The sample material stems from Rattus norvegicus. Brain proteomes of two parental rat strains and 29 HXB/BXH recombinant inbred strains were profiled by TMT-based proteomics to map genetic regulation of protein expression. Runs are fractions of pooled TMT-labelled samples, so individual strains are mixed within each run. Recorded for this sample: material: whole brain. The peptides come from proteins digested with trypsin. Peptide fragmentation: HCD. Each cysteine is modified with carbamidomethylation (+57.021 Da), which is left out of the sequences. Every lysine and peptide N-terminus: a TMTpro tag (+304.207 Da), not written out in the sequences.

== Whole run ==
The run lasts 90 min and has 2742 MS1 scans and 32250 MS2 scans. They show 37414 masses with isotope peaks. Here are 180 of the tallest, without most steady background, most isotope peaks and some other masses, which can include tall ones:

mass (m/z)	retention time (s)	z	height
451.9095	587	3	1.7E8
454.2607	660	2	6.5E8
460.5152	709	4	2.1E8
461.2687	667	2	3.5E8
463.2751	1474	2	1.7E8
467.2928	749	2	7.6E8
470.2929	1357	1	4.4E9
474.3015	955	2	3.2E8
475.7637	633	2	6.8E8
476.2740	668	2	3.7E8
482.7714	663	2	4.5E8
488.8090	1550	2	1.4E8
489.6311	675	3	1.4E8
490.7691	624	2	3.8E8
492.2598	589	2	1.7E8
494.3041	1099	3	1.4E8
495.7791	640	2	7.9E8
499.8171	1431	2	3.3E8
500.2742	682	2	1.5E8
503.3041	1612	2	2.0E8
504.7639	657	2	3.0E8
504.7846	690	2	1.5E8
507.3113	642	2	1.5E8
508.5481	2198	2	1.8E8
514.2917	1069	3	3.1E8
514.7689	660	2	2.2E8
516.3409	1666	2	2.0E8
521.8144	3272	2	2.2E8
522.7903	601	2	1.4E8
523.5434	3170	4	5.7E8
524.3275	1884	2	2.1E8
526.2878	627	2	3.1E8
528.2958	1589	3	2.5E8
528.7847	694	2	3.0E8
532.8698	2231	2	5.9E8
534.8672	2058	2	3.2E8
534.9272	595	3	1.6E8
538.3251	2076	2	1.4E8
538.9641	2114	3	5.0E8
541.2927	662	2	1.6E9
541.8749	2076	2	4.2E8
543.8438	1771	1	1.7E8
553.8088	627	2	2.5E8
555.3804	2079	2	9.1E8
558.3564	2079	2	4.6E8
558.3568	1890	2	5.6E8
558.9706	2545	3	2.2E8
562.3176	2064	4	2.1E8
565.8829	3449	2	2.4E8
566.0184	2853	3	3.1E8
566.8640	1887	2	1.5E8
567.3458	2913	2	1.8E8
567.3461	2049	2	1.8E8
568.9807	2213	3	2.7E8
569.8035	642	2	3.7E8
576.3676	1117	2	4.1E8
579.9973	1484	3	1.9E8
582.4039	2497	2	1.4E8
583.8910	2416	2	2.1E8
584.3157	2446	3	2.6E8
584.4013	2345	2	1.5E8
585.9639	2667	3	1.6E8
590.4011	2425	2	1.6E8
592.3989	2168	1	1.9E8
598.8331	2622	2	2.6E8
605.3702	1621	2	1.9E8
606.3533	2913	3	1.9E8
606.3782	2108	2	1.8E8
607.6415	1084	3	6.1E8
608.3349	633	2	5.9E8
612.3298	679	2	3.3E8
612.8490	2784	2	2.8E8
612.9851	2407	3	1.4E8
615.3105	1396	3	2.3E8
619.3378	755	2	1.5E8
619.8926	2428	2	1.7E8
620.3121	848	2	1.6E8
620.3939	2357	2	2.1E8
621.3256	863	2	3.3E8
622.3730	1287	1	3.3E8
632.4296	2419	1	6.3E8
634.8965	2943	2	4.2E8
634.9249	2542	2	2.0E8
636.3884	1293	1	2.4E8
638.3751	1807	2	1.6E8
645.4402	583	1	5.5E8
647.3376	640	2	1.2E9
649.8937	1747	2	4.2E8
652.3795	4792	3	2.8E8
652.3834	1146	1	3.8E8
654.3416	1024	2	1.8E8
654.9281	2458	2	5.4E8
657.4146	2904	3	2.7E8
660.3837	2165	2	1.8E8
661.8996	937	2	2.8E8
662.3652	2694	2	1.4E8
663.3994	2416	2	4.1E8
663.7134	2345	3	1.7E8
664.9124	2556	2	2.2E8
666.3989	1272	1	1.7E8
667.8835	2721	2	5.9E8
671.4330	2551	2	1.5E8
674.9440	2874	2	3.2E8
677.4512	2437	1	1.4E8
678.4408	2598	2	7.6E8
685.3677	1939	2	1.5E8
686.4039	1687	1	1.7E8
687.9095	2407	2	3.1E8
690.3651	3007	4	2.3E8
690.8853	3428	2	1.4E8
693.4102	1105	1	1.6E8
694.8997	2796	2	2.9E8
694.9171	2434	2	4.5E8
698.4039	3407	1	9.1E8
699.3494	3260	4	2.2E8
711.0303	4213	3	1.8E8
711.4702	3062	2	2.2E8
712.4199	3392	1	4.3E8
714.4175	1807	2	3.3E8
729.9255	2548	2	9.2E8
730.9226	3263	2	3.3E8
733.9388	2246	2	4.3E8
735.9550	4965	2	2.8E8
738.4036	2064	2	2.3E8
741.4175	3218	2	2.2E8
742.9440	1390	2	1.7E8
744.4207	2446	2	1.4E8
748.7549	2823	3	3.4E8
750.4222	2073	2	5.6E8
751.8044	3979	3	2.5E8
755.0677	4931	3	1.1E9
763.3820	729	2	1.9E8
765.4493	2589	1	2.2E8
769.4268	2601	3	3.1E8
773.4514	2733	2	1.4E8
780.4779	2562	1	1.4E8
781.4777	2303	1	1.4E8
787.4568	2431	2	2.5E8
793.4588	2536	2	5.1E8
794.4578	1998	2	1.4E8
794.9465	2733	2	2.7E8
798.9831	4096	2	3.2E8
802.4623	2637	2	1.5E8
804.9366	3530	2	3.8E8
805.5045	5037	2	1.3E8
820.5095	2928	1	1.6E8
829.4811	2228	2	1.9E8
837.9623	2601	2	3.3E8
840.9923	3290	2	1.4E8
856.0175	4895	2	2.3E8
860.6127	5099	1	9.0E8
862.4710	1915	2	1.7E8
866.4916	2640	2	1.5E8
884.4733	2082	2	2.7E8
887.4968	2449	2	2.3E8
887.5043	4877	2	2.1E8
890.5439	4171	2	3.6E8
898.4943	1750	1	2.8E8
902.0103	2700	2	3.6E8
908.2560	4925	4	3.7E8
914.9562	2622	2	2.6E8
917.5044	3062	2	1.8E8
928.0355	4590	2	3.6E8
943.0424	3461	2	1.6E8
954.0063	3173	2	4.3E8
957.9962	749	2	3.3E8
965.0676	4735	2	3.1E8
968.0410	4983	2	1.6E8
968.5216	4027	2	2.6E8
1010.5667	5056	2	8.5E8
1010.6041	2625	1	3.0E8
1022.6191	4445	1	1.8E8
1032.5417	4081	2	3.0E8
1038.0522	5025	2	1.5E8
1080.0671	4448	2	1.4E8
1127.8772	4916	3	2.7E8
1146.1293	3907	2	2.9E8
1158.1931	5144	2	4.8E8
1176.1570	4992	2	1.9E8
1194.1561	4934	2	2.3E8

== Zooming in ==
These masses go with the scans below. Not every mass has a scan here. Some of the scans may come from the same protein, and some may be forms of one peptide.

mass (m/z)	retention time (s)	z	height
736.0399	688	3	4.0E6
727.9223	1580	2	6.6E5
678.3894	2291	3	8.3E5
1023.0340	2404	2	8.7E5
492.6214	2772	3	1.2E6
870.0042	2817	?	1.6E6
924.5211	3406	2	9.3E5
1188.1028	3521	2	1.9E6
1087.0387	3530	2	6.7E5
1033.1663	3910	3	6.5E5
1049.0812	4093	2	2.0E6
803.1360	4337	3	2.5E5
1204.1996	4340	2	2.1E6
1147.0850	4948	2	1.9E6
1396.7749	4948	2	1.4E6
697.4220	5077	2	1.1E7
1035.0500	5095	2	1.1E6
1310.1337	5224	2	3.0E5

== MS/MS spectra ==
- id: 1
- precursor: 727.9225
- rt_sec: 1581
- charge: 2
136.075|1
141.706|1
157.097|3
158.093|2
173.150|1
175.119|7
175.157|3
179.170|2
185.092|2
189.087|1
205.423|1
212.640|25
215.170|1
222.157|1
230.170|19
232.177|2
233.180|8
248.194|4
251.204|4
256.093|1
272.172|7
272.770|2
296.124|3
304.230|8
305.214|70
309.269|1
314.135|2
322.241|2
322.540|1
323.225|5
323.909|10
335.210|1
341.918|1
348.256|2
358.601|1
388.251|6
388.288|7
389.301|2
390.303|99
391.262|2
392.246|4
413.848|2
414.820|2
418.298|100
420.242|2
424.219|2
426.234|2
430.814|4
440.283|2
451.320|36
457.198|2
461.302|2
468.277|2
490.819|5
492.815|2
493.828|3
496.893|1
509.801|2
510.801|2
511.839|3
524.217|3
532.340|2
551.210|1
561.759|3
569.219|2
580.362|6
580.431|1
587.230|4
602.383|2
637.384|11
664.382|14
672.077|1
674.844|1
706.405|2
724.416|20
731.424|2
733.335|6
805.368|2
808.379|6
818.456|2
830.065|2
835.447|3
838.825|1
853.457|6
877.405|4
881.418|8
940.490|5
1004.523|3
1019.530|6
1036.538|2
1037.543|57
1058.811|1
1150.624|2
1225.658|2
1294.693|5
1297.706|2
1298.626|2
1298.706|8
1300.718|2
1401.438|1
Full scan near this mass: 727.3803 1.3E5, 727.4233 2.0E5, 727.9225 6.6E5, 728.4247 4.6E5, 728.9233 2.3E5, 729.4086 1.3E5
Annotation:
ion	m/z
internal PS-CO	157.097
internal PS	185.092
internal PSE-H2O	296.124
whole tag	305.214
internal PSE	314.135
a1	390.303
b1	418.298
y1	451.320
y2	580.362
internal PSESGE	587.230
b3	602.383
y3	637.384
y4-H2O	706.405
y4	724.416
b4	731.424
b5	818.456
y5-H2O	835.447
y5	853.457
y6	940.490
b7	1004.523
y7-H2O	1019.530
y7	1037.543
Candidate sequences:
1. IPSESGEK: 0.99

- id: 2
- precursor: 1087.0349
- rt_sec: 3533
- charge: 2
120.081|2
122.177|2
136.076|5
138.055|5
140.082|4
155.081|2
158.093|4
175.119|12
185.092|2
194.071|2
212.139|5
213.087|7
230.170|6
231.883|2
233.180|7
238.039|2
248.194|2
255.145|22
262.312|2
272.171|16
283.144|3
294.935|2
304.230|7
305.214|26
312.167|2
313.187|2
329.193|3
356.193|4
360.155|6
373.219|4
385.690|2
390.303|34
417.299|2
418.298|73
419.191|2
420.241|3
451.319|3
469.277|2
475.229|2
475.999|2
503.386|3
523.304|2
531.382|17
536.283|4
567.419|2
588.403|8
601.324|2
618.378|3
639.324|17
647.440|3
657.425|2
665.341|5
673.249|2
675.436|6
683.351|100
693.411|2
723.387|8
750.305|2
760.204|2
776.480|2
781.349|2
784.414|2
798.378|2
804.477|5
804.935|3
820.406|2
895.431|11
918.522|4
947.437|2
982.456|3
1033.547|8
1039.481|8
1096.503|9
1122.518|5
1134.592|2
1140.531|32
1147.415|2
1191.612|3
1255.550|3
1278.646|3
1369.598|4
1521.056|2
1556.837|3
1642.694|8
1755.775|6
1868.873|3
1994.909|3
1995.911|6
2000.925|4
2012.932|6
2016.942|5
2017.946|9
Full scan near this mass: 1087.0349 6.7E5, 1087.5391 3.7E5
Annotation:
ion	m/z
Imm-F	120.081
Imm-Y	136.076
y1-NH3	158.093
y1	175.119
internal SP	185.092
internal PD	213.087
y2-NH3	255.145
y2	272.171
whole tag	305.214
y3-NH3	356.193
internal PDF	360.155
y3	373.219
a1	390.303
b1	418.298
a2	503.386
b2	531.382
y4	536.283
b3	588.403
a4	647.440
b4-H2O	657.425
y5-H2O	665.341
b4	675.436
y5	683.351
a5	776.480
y6-NH3	781.349
y6	798.378
b5	804.477
y7	895.431
b6	918.522
y8	982.456
b7	1033.547
y9	1039.481
y10-H2O	1122.518
b8	1134.592
y10	1140.531
b9	1191.612
y11	1255.550
b10	1278.646
y12	1369.598
y15	1642.694
y16	1755.775
Candidate sequences:
1. LLGSENDTGSPDFYTPR: 0.99

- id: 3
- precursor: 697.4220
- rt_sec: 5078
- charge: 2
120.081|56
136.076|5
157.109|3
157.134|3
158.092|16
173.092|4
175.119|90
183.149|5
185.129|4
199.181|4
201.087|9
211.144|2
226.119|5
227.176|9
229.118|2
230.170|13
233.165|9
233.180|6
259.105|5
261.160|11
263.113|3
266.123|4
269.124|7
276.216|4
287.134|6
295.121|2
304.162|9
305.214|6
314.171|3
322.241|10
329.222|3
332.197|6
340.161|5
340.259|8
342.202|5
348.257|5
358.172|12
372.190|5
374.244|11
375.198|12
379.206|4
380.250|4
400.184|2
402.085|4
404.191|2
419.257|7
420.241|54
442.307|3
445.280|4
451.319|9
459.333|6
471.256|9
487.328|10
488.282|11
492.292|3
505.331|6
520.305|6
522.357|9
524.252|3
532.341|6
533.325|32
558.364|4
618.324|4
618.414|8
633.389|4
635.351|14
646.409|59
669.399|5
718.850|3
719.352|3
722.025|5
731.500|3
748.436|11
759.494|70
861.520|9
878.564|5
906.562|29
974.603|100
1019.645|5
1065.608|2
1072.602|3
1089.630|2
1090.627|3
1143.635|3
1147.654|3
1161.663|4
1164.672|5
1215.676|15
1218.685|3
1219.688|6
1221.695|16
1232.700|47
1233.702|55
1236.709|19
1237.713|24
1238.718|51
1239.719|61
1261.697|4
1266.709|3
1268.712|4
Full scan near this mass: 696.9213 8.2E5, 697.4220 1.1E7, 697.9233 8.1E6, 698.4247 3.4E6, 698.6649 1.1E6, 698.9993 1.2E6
Annotation:
ion	m/z
Imm-F	120.081
y1-H2O	157.109
internal LA-CO	157.134
y1-NH3	158.092
internal AE-CO	173.092
y1	175.119
internal LA	185.129
internal LL-CO	199.181
internal AE	201.087
internal LL	227.176
internal LF-CO	233.165
internal LF	261.160
y2-NH3	287.134
y2	304.162
whole tag	305.214
internal LAE	314.171
internal FLA	332.197
internal LLL	340.259
y3-NH3	358.172
internal LLF	374.244
y3	375.198
b1	420.241
internal LFLA	445.280
y4-NH3	471.256
internal LLLF	487.328
y4	488.282
a2	505.331
b2	533.325
y5-NH3	618.324
a3	618.414
y5	635.351
b3	646.409
a4	731.500
y6	748.436
b4	759.494
y7	861.520
a5	878.564
b5	906.562
y8	974.603
b6	1019.645
Candidate sequences:
1. DLLLFLAER: 0.99

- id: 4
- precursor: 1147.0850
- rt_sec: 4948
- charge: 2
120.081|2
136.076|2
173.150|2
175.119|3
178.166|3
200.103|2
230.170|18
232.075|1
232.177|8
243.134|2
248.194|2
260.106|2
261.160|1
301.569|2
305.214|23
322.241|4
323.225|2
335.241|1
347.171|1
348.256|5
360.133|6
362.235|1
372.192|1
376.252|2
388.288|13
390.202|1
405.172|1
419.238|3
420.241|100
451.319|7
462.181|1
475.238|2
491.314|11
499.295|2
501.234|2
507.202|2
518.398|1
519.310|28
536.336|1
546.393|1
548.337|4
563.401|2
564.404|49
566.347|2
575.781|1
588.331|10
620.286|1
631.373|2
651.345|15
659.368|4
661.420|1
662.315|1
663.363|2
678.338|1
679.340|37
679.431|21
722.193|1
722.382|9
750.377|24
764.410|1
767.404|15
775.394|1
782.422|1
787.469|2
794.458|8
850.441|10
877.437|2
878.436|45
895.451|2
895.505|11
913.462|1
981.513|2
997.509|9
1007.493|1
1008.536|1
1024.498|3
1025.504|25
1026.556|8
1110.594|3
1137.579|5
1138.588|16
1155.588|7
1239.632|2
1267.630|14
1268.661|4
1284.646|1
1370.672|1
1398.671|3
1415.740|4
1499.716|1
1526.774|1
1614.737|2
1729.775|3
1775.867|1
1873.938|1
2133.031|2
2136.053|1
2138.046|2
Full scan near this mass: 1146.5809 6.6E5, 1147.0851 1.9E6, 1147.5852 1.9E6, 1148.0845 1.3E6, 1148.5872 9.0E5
Annotation:
ion	m/z
Imm-F	120.081
internal AQ	200.103
internal CA	232.075
internal LE	243.134
internal VC	260.106
internal FL	261.160
whole tag	305.214
internal AQF	347.171
internal CAQ	360.133
internal FLE-H2O	372.192
internal FLE	390.202
b1	420.241
a2	491.314
internal CAQF	507.202
b2	519.310
y2-H2O	546.393
internal DK	548.337
y2	564.404
a3	651.345
y3-H2O	661.420
internal DDK	663.363
b3	679.340
y3	679.431
a4	722.382
b4	750.377
internal TDDK	764.410
y4	794.458
a5	850.441
b5	878.436
y5	895.505
a6	997.509
b6-H2O	1007.493
y6-H2O	1008.536
b6	1025.504
a7	1110.594
y7-H2O	1137.579
b7	1138.588
y7	1155.588
a8	1239.632
b8	1267.630
y8	1268.661
a9	1370.672
b9	1398.671
y9	1415.740
b10	1499.716
y10-NH3	1526.774
b11	1614.737
b12	1729.775
y13	1873.938
Candidate sequences:
1. DVCAQFLEMTDDKL: 0.99

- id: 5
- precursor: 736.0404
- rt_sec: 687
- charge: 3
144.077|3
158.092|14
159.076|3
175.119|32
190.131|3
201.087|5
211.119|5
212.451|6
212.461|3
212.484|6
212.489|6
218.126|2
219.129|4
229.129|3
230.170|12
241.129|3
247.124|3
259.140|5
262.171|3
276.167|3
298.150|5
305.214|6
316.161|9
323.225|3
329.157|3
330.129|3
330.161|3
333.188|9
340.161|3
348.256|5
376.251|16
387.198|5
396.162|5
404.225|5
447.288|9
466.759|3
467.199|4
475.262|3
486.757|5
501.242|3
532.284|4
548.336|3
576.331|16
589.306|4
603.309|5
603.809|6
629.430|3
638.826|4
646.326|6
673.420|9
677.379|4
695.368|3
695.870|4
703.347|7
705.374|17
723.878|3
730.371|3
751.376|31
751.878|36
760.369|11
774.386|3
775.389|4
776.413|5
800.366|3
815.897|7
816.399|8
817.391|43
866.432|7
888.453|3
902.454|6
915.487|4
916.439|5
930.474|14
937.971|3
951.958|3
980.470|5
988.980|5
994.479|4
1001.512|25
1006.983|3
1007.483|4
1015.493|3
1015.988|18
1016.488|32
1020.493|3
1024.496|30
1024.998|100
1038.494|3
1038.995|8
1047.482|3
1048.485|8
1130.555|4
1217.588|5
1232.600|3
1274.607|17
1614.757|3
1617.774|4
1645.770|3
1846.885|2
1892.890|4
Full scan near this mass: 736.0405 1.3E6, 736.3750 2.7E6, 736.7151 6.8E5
Annotation:
ion	m/z
y1-NH3	158.092
internal GT	159.076
y1	175.119
internal AE	201.087
y5-H2O^2	229.129
y2-NH3	259.140
y2	276.167
whole tag	305.214
y3-NH3	316.161
internal AEE	330.129
y3	333.188
a1	348.256
b1	376.251
y4-NH3	387.198
y4	404.225
b2	447.288
b6^2	466.759
y5	475.262
b7-NH3^2	486.757
y6	532.284
a3	548.336
b3	576.331
y7	589.306
b9^2	603.309
b9^2 isotope	603.809
b10^2	638.826
y8	646.326
a4	677.379
b11^2	695.368
b11^2 isotope	695.870
y9	703.347
b4	705.374
b12^2	723.878
precursor-NH3^3	730.371
y18^2	751.376
y18^2 isotope	751.878
y10	760.369
b5	776.413
y11-NH3	800.366
y19^2	815.897
y19^2 isotope	816.399
y11	817.391
b17^2	866.432
b6-NH3	915.487
y12	930.474
y13	1001.512
y14	1130.555
y15	1217.588
y16	1274.607
Candidate sequences:
1. AAEEARGSEALGGGGGGAAGTR: 0.99

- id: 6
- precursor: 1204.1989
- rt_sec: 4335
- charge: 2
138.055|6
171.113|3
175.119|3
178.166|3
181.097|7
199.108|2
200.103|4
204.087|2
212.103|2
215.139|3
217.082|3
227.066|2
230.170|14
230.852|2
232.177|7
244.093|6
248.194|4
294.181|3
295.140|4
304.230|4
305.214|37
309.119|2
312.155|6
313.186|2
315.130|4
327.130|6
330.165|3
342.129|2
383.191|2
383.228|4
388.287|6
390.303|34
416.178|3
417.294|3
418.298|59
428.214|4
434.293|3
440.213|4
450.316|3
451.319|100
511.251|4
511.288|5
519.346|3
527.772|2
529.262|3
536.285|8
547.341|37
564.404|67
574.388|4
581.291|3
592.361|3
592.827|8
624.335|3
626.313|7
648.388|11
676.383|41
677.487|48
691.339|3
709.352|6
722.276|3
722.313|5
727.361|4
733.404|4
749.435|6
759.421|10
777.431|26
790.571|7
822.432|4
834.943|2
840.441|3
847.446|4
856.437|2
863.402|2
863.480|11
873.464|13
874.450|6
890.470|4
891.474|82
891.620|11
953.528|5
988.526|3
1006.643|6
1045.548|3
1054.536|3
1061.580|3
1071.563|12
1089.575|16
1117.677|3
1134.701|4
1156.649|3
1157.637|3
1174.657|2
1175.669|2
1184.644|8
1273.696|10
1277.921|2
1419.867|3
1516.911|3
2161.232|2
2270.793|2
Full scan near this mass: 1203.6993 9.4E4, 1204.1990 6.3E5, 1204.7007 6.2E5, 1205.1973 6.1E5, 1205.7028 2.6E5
Annotation:
ion	m/z
internal PT-CO	171.113
internal PT-H2O	181.097
internal PT	199.108
internal AQ	200.103
internal NP	212.103
internal TL	215.139
internal DT	217.082
internal QD	244.093
whole tag	305.214
internal DTI-H2O	312.155
internal LAQ	313.186
internal AQD	315.130
internal DTI	330.165
internal PTLA	383.228
a1	390.303
internal AQDT	416.178
b1	418.298
internal LAQD	428.214
y1-NH3	434.293
y1	451.319
internal PTLAQ	511.288
a2	519.346
b2	547.341
y2	564.404
internal PTLAQD	626.313
a3	648.388
b3	676.383
y3	677.487
a4	749.435
b4-H2O	759.421
b4	777.431
y4	790.571
a5	863.480
b5-H2O	873.464
b5-NH3	874.450
b5	891.474
y5	891.620
b6	988.526
y6	1006.643
a7	1061.580
b7-H2O	1071.563
b7	1089.575
y7-NH3	1117.677
y7	1134.701
b8-H2O	1184.644
b9	1273.696
y10	1419.867
Candidate sequences:
1. IEETNPTLAQDTIIIK: 0.99

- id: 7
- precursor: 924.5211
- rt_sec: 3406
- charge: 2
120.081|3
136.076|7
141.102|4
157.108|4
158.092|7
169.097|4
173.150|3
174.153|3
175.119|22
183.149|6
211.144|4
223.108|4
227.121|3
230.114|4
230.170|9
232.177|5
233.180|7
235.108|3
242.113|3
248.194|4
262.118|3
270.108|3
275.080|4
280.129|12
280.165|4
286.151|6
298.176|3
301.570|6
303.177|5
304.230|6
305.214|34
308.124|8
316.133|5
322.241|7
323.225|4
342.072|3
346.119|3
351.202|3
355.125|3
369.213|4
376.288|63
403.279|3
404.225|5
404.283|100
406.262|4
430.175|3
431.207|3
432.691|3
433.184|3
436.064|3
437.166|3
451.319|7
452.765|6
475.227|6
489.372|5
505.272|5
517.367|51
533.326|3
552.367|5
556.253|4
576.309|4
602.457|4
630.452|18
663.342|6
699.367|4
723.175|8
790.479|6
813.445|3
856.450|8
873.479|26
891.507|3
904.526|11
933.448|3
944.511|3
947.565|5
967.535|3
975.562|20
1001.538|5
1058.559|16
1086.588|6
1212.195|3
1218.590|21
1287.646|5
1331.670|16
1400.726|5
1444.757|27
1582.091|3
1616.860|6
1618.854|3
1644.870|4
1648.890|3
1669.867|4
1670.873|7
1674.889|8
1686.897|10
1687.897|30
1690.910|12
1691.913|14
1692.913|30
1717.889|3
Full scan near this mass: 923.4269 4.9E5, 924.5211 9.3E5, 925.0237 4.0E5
Annotation:
ion	m/z
internal AP-CO	141.102
y1-H2O	157.108
y1-NH3	158.092
internal AP	169.097
y1	175.119
internal PL-CO	183.149
internal PL	211.144
internal TQ	230.114
internal CGG	275.080
internal PLS-H2O	280.165
y2-NH3	286.151
internal PLS	298.176
y2	303.177
whole tag	305.214
internal CGGA	346.119
internal APLS	369.213
a1	376.288
y3	404.225
b1	404.283
a2	489.372
y4	505.272
b2	517.367
y5	576.309
a3	602.457
b3	630.452
y6	663.342
b4	790.479
y8-NH3	856.450
y8	873.479
b6	904.526
y9	944.511
a7	947.565
b7	975.562
y10	1001.538
y11	1058.559
y12	1218.590
y13	1331.670
y14	1444.757
Candidate sequences:
1. VLLCGGAPLSATTQR: 0.99

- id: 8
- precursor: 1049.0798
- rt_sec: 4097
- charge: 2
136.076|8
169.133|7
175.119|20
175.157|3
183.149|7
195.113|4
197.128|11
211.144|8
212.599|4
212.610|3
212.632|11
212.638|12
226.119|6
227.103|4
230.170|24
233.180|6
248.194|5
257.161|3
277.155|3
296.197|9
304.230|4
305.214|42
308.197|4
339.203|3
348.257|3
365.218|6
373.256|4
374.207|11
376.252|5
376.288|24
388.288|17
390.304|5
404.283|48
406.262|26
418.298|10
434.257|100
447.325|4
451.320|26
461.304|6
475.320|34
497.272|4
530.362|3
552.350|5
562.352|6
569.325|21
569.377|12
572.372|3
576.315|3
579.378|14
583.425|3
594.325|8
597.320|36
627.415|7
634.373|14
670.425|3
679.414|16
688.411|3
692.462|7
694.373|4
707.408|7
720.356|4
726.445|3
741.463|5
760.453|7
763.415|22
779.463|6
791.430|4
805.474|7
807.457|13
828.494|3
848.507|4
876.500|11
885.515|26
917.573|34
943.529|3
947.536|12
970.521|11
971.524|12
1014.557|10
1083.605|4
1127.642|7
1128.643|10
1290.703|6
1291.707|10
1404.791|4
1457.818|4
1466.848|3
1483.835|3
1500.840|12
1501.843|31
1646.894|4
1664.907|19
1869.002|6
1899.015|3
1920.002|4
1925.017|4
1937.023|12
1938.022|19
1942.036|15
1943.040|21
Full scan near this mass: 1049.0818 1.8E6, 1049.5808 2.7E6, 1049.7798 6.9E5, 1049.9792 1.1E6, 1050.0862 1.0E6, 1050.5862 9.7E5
Annotation:
ion	m/z
Imm-Y	136.076
y1	175.119
y2-NH3	257.161
internal PVV	296.197
whole tag	305.214
y3	373.256
internal YPL	374.207
a1	406.262
b1	434.257
y5-NH3	552.350
a2	569.325
y5	569.377
b2	597.320
y6	670.425
b3	694.373
y7	741.463
a4	779.463
b4	807.457
y8	828.494
y9	885.515
b5	970.521
b5 isotope	971.524
y10	1014.557
b6	1083.605
y11	1127.642
y11 isotope	1128.643
y12	1290.703
y12 isotope	1291.707
y14	1500.840
Candidate sequences:
1. EYPLYIEGSATPVVVR: 0.99

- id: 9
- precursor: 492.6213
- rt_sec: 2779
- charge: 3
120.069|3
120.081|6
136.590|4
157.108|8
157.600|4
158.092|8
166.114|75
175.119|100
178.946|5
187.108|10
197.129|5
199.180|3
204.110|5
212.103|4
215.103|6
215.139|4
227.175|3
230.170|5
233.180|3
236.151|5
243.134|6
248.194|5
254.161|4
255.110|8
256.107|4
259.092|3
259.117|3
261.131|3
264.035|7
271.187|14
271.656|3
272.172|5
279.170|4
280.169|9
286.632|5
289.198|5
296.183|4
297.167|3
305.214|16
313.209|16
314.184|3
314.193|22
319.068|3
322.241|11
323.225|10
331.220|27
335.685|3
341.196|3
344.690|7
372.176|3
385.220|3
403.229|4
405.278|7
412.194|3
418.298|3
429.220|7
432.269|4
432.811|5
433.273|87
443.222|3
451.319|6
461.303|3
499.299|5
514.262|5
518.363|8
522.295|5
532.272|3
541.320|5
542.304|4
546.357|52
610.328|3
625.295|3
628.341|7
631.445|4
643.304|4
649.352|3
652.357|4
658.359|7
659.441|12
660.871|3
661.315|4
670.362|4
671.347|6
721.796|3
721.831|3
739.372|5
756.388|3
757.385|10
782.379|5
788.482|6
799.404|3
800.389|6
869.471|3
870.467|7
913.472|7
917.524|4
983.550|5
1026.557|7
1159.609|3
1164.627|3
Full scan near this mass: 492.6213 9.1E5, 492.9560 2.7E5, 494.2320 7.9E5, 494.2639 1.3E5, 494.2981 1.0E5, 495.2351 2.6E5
Annotation:
ion	m/z
y1-H2O	157.108
y2-NH3^2	157.600
y1-NH3	158.092
y2^2	166.114
y1	175.119
internal LL-CO	199.180
internal LE-CO	215.139
internal LL	227.175
internal LE	243.134
internal EE	259.092
y4-NH3^2	271.656
y4^2	280.169
whole tag	305.214
y2-H2O	313.209
y2-NH3	314.193
y2	331.220
y5-H2O^2	335.685
y5^2	344.690
internal LEE	372.176
internal LDR	385.220
a1	405.278
y3-NH3	429.220
b1	433.273
internal ELDR	514.262
a2	518.363
y8^2	522.295
y4-H2O	541.320
y4-NH3	542.304
b2	546.357
a3	631.445
b3	659.441
y5-H2O	670.362
y5-NH3	671.347
b4	788.482
y6-H2O	799.404
y6-NH3	800.389
y7-NH3	913.472
b5	917.524
y8-NH3	1026.557
Candidate sequences:
1. QLLEELDRR: 0.99

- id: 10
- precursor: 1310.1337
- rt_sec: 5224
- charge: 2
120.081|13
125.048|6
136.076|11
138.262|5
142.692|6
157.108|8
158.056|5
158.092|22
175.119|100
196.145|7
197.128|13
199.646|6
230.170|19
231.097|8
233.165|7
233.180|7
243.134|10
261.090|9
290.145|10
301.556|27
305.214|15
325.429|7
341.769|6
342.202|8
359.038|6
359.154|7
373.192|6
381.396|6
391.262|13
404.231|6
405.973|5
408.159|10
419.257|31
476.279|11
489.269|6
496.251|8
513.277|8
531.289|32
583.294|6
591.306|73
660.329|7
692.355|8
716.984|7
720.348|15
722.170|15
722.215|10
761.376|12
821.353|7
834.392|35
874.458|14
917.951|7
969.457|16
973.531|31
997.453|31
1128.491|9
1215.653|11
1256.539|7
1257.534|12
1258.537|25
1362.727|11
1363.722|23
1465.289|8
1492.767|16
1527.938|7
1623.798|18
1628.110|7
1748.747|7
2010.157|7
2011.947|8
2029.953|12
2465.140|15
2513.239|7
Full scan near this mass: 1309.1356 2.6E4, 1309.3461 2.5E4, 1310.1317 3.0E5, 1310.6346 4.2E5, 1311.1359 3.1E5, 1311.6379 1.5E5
Annotation:
ion	m/z
Imm-F	120.081
Imm-Y	136.076
y1-H2O	157.108
y1-NH3	158.092
y1	175.119
internal TE	231.097
internal LE	243.134
internal ME	261.090
y2	290.145
whole tag	305.214
internal LEV	342.202
internal TEQ	359.154
a1	391.262
internal MEF	408.159
b1	419.257
b2	476.279
internal FLEV	489.269
y4-H2O	513.277
y4	531.289
b3	591.306
y5	660.329
a4	692.355
b4	720.348
y6	761.376
b5	834.392
y7	874.458
a6	969.457
y8	973.531
b6	997.453
b7	1128.491
y10	1215.653
b8	1257.534
y11	1362.727
y16-NH3	2011.947
Candidate sequences:
1. NGDENYMEFLEVLTEQLDR: 0.99

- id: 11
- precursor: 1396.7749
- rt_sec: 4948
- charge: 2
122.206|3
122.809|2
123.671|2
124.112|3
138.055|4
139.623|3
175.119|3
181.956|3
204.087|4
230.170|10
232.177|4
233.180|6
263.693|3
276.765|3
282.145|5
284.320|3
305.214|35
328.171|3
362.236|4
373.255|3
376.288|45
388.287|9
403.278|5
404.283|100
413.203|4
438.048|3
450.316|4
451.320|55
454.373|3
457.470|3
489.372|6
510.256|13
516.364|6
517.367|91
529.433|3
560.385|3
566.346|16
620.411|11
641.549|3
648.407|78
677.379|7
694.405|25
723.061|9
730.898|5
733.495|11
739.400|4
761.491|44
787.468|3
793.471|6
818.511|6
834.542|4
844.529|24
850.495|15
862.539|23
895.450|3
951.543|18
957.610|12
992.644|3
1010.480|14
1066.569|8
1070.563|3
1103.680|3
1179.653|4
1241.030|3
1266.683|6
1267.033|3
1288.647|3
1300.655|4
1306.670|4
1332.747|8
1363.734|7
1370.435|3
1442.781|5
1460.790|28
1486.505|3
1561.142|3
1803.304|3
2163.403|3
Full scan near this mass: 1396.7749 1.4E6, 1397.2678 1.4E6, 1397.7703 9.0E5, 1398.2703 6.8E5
Annotation:
ion	m/z
internal PPS	282.145
whole tag	305.214
a1	376.288
b1	404.283
internal PSLD	413.203
y1	451.320
a2	489.372
internal PPSLD	510.256
b2	517.367
y2	566.346
a3	620.411
b3	648.407
y3-NH3	677.379
y3	694.405
y11^2	730.898
a4	733.495
b4	761.491
y4	793.471
a5	834.542
b5-H2O	844.529
y5	850.495
b5	862.539
y6	951.543
b6-H2O	957.610
y7	1066.569
b7	1103.680
y8	1179.653
y9	1266.683
b9	1332.747
y10	1363.734
y11-H2O	1442.781
y11	1460.790
Candidate sequences:
1. VLMLTLQNDPPSLDTGVQDK: 0.99

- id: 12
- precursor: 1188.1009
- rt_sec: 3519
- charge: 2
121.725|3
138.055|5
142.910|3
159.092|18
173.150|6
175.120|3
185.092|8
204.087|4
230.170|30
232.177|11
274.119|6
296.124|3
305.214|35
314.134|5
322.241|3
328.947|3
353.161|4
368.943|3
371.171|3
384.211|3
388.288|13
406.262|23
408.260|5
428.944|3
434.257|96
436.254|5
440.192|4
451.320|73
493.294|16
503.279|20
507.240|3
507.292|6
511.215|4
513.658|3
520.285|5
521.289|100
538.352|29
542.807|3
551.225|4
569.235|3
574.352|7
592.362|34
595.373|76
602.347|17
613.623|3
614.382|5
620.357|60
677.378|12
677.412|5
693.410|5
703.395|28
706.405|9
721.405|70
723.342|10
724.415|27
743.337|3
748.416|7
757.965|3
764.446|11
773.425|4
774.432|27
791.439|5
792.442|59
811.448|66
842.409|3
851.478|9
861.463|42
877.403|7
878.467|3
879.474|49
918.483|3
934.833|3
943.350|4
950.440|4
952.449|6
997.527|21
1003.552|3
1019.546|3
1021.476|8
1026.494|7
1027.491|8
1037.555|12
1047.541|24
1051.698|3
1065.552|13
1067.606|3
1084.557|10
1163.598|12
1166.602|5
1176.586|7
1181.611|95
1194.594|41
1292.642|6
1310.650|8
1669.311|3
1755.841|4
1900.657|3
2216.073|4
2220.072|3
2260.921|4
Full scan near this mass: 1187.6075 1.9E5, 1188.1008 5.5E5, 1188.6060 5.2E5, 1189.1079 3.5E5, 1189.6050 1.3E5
Annotation:
ion	m/z
Imm-W	159.092
internal PS	185.092
internal SW	274.119
internal EPS-H2O	296.124
whole tag	305.214
internal EPS	314.134
internal PSW-H2O	353.161
internal PSW	371.171
a1	406.262
b1	434.257
y1	451.320
a2	493.294
b2-H2O	503.279
b2	521.289
y2	538.352
a3	592.362
y3	595.373
b3-H2O	602.347
b3	620.357
a4	693.410
b4-H2O	703.395
y4-H2O	706.405
b4	721.405
y4	724.415
a5	764.446
b5-H2O	774.432
b5	792.442
y5	811.448
a6	851.478
b6-H2O	861.463
b6	879.474
y6	997.527
a7	1037.555
b7-H2O	1047.541
b7	1065.552
y7	1084.557
y8-H2O	1163.598
a8	1166.602
b8-H2O	1176.586
y8	1181.611
b8	1194.594
y9-H2O	1292.642
y9	1310.650
y13	1755.841
Candidate sequences:
1. ESVTASWEPSWSEGSK: 0.99

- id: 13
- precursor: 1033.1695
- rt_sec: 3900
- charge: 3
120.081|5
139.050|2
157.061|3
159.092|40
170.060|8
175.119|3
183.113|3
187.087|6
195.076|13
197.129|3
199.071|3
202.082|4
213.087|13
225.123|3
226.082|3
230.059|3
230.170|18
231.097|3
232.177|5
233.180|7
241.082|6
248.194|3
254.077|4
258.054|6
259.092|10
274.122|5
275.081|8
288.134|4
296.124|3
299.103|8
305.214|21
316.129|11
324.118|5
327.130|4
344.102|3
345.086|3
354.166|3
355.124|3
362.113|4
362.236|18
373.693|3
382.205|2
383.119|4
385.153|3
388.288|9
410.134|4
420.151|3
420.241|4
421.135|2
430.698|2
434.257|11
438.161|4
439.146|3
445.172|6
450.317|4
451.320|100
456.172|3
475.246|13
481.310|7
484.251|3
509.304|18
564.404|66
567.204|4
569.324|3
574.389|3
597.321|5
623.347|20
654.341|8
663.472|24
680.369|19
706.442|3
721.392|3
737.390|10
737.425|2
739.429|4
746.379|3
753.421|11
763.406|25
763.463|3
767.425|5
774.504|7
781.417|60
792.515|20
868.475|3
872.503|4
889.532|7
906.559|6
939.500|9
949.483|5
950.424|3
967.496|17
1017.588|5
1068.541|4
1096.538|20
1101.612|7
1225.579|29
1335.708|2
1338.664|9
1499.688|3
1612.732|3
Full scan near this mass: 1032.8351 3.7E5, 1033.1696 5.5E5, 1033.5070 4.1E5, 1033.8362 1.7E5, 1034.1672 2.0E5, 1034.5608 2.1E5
Annotation:
ion	m/z
Imm-F	120.081
Imm-W	159.092
internal NS	202.082
internal EE-CO	231.097
internal EE-H2O	241.082
internal EE	259.092
internal LC	274.122
internal CN	275.081
internal TW	288.134
whole tag	305.214
internal WE	316.129
internal CNS-H2O	344.102
internal CNS	362.113
b1	362.236
internal WEE	445.172
y1	451.320
a2	481.310
b2	509.304
y2	564.404
b3	623.347
y3	663.472
b4	680.369
a5	753.421
b5-H2O	763.406
y4-H2O	774.504
b5	781.417
y4	792.515
y5-NH3	889.532
y5	906.559
a6	939.500
b6-H2O	949.483
b6	967.496
y6-H2O	1017.588
a7	1068.541
b7	1096.538
b8	1225.579
b9	1338.664
b11	1612.732
Candidate sequences:
1. GFNGTWEELCNSSEM(ox)ENEVLK: 0.90

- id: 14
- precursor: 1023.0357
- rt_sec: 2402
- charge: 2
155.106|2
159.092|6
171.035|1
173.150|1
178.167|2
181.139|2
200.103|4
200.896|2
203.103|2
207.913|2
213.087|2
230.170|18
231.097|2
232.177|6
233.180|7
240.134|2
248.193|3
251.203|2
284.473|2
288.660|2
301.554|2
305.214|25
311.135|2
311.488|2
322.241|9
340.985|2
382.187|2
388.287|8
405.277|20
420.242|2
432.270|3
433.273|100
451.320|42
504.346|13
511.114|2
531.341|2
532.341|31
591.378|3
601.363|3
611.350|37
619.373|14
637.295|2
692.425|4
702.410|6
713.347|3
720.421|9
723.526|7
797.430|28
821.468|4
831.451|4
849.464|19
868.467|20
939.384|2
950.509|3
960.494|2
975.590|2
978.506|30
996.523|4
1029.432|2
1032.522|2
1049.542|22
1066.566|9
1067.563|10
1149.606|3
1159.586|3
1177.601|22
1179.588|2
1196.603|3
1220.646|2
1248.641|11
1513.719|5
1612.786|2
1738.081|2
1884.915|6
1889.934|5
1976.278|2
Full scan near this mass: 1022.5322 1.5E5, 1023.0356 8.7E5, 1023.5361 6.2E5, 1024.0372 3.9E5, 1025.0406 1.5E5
Annotation:
ion	m/z
Imm-W	159.092
internal AQ	200.103
internal TE-CO	203.103
internal TE-H2O	213.087
internal TE	231.097
whole tag	305.214
a1	405.277
b1	433.273
y1	451.320
a2	504.346
b2	532.341
a3	591.378
b3-H2O	601.363
y2	611.350
b3	619.373
a4	692.425
b4-H2O	702.410
b4	720.421
y3	797.430
a5	821.468
b5-H2O	831.451
b5	849.464
y4	868.467
a6	950.509
b6-H2O	960.494
b6	978.506
y5	996.523
b7-NH3	1032.522
b7	1049.542
y6	1067.563
a8	1149.606
b8-H2O	1159.586
b8	1177.601
y7-NH3	1179.588
y7	1196.603
a9	1220.646
b9	1248.641
y10	1513.719
y11	1612.786
Candidate sequences:
1. QVSTEEAQAWCK: 0.99

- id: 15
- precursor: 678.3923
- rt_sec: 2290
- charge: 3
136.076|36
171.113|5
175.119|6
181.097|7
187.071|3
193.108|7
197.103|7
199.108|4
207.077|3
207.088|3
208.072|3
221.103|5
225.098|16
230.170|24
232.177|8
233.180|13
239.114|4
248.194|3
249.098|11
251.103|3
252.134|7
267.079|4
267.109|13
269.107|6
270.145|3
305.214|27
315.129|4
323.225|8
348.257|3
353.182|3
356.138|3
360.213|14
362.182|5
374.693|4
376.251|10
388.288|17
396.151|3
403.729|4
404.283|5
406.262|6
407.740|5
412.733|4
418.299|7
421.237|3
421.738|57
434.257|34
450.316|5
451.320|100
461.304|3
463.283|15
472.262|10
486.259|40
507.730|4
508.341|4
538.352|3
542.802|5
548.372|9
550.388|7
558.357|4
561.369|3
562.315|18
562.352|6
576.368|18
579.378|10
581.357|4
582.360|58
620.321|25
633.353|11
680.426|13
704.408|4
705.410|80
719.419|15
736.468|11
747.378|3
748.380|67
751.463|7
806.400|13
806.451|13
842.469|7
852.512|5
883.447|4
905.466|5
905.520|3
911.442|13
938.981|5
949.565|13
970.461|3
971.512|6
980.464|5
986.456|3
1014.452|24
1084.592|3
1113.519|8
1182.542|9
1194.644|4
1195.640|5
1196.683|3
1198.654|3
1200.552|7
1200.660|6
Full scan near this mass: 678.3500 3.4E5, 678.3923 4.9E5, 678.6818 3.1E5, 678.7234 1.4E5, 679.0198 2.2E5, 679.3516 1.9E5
Annotation:
ion	m/z
internal PTA-H2O	252.134
internal PTA	270.145
whole tag	305.214
a1	348.257
b1	376.251
internal EHE	396.151
b5-H2O^2	412.733
b5^2	421.738
y1	451.320
b2	463.283
b6^2	486.259
b7^2	542.802
a3	548.372
b3-H2O	558.357
y2-H2O	561.369
y2-NH3	562.352
b3	576.368
y2	579.378
y3	680.426
b4	705.410
y4	751.463
b5	842.469
y5	852.512
y6	949.565
b6	971.512
b7	1084.592
Candidate sequences:
1. ASIEHELPTATQK: 0.90

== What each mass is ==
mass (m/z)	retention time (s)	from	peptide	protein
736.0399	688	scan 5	AAEEARGSEALGGGGGGAAGTR	Slc6a11
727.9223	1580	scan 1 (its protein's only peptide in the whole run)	IPSESGEK	Osbp2 (rests on one peptide)
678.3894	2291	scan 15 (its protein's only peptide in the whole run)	ASIEHELPTATQK	Ppp1r21 (rests on one peptide)
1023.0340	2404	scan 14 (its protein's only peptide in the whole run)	QVSTEEAQAWCK	Rab9a (rests on one peptide)
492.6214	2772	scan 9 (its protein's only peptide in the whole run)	QLLEELDRR	Gria4 (rests on one peptide)
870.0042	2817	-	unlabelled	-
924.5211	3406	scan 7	VLLCGGAPLSATTQR	Acsl3
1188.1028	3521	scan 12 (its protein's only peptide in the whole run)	ESVTASWEPSWSEGSK	Lmo7 (rests on one peptide)
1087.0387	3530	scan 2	LLGSENDTGSPDFYTPR	Frmd4a
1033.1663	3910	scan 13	GFNGTWEELCNSSEM(ox)ENEVLK	Acsl3
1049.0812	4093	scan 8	EYPLYIEGSATPVVVR	Frmd4a
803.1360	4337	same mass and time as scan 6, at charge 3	IEETNPTLAQDTIIIK	Sacs
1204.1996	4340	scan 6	IEETNPTLAQDTIIIK	Sacs
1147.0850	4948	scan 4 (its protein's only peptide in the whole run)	DVCAQFLEMTDDKL	Wdr45b (rests on one peptide)
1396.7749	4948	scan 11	VLMLTLQNDPPSLDTGVQDK	Oxsr1
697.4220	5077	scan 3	DLLLFLAER	Ccdc22
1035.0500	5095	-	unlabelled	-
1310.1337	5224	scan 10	NGDENYMEFLEVLTEQLDR	Slc12a5

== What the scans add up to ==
- Scans 2 and 8: 2 peptides of FERM domain containing 4A (Frmd4a, A0A8I6AR03). These scans cover residues 751-767 and 866-881 of its 1079 residues.
- Scans 7 and 13: 2 peptides of Fatty acid CoA ligase Acsl3 (Acsl3, Q63151). These scans cover residues 447-461 and 640-660 of its 720 residues.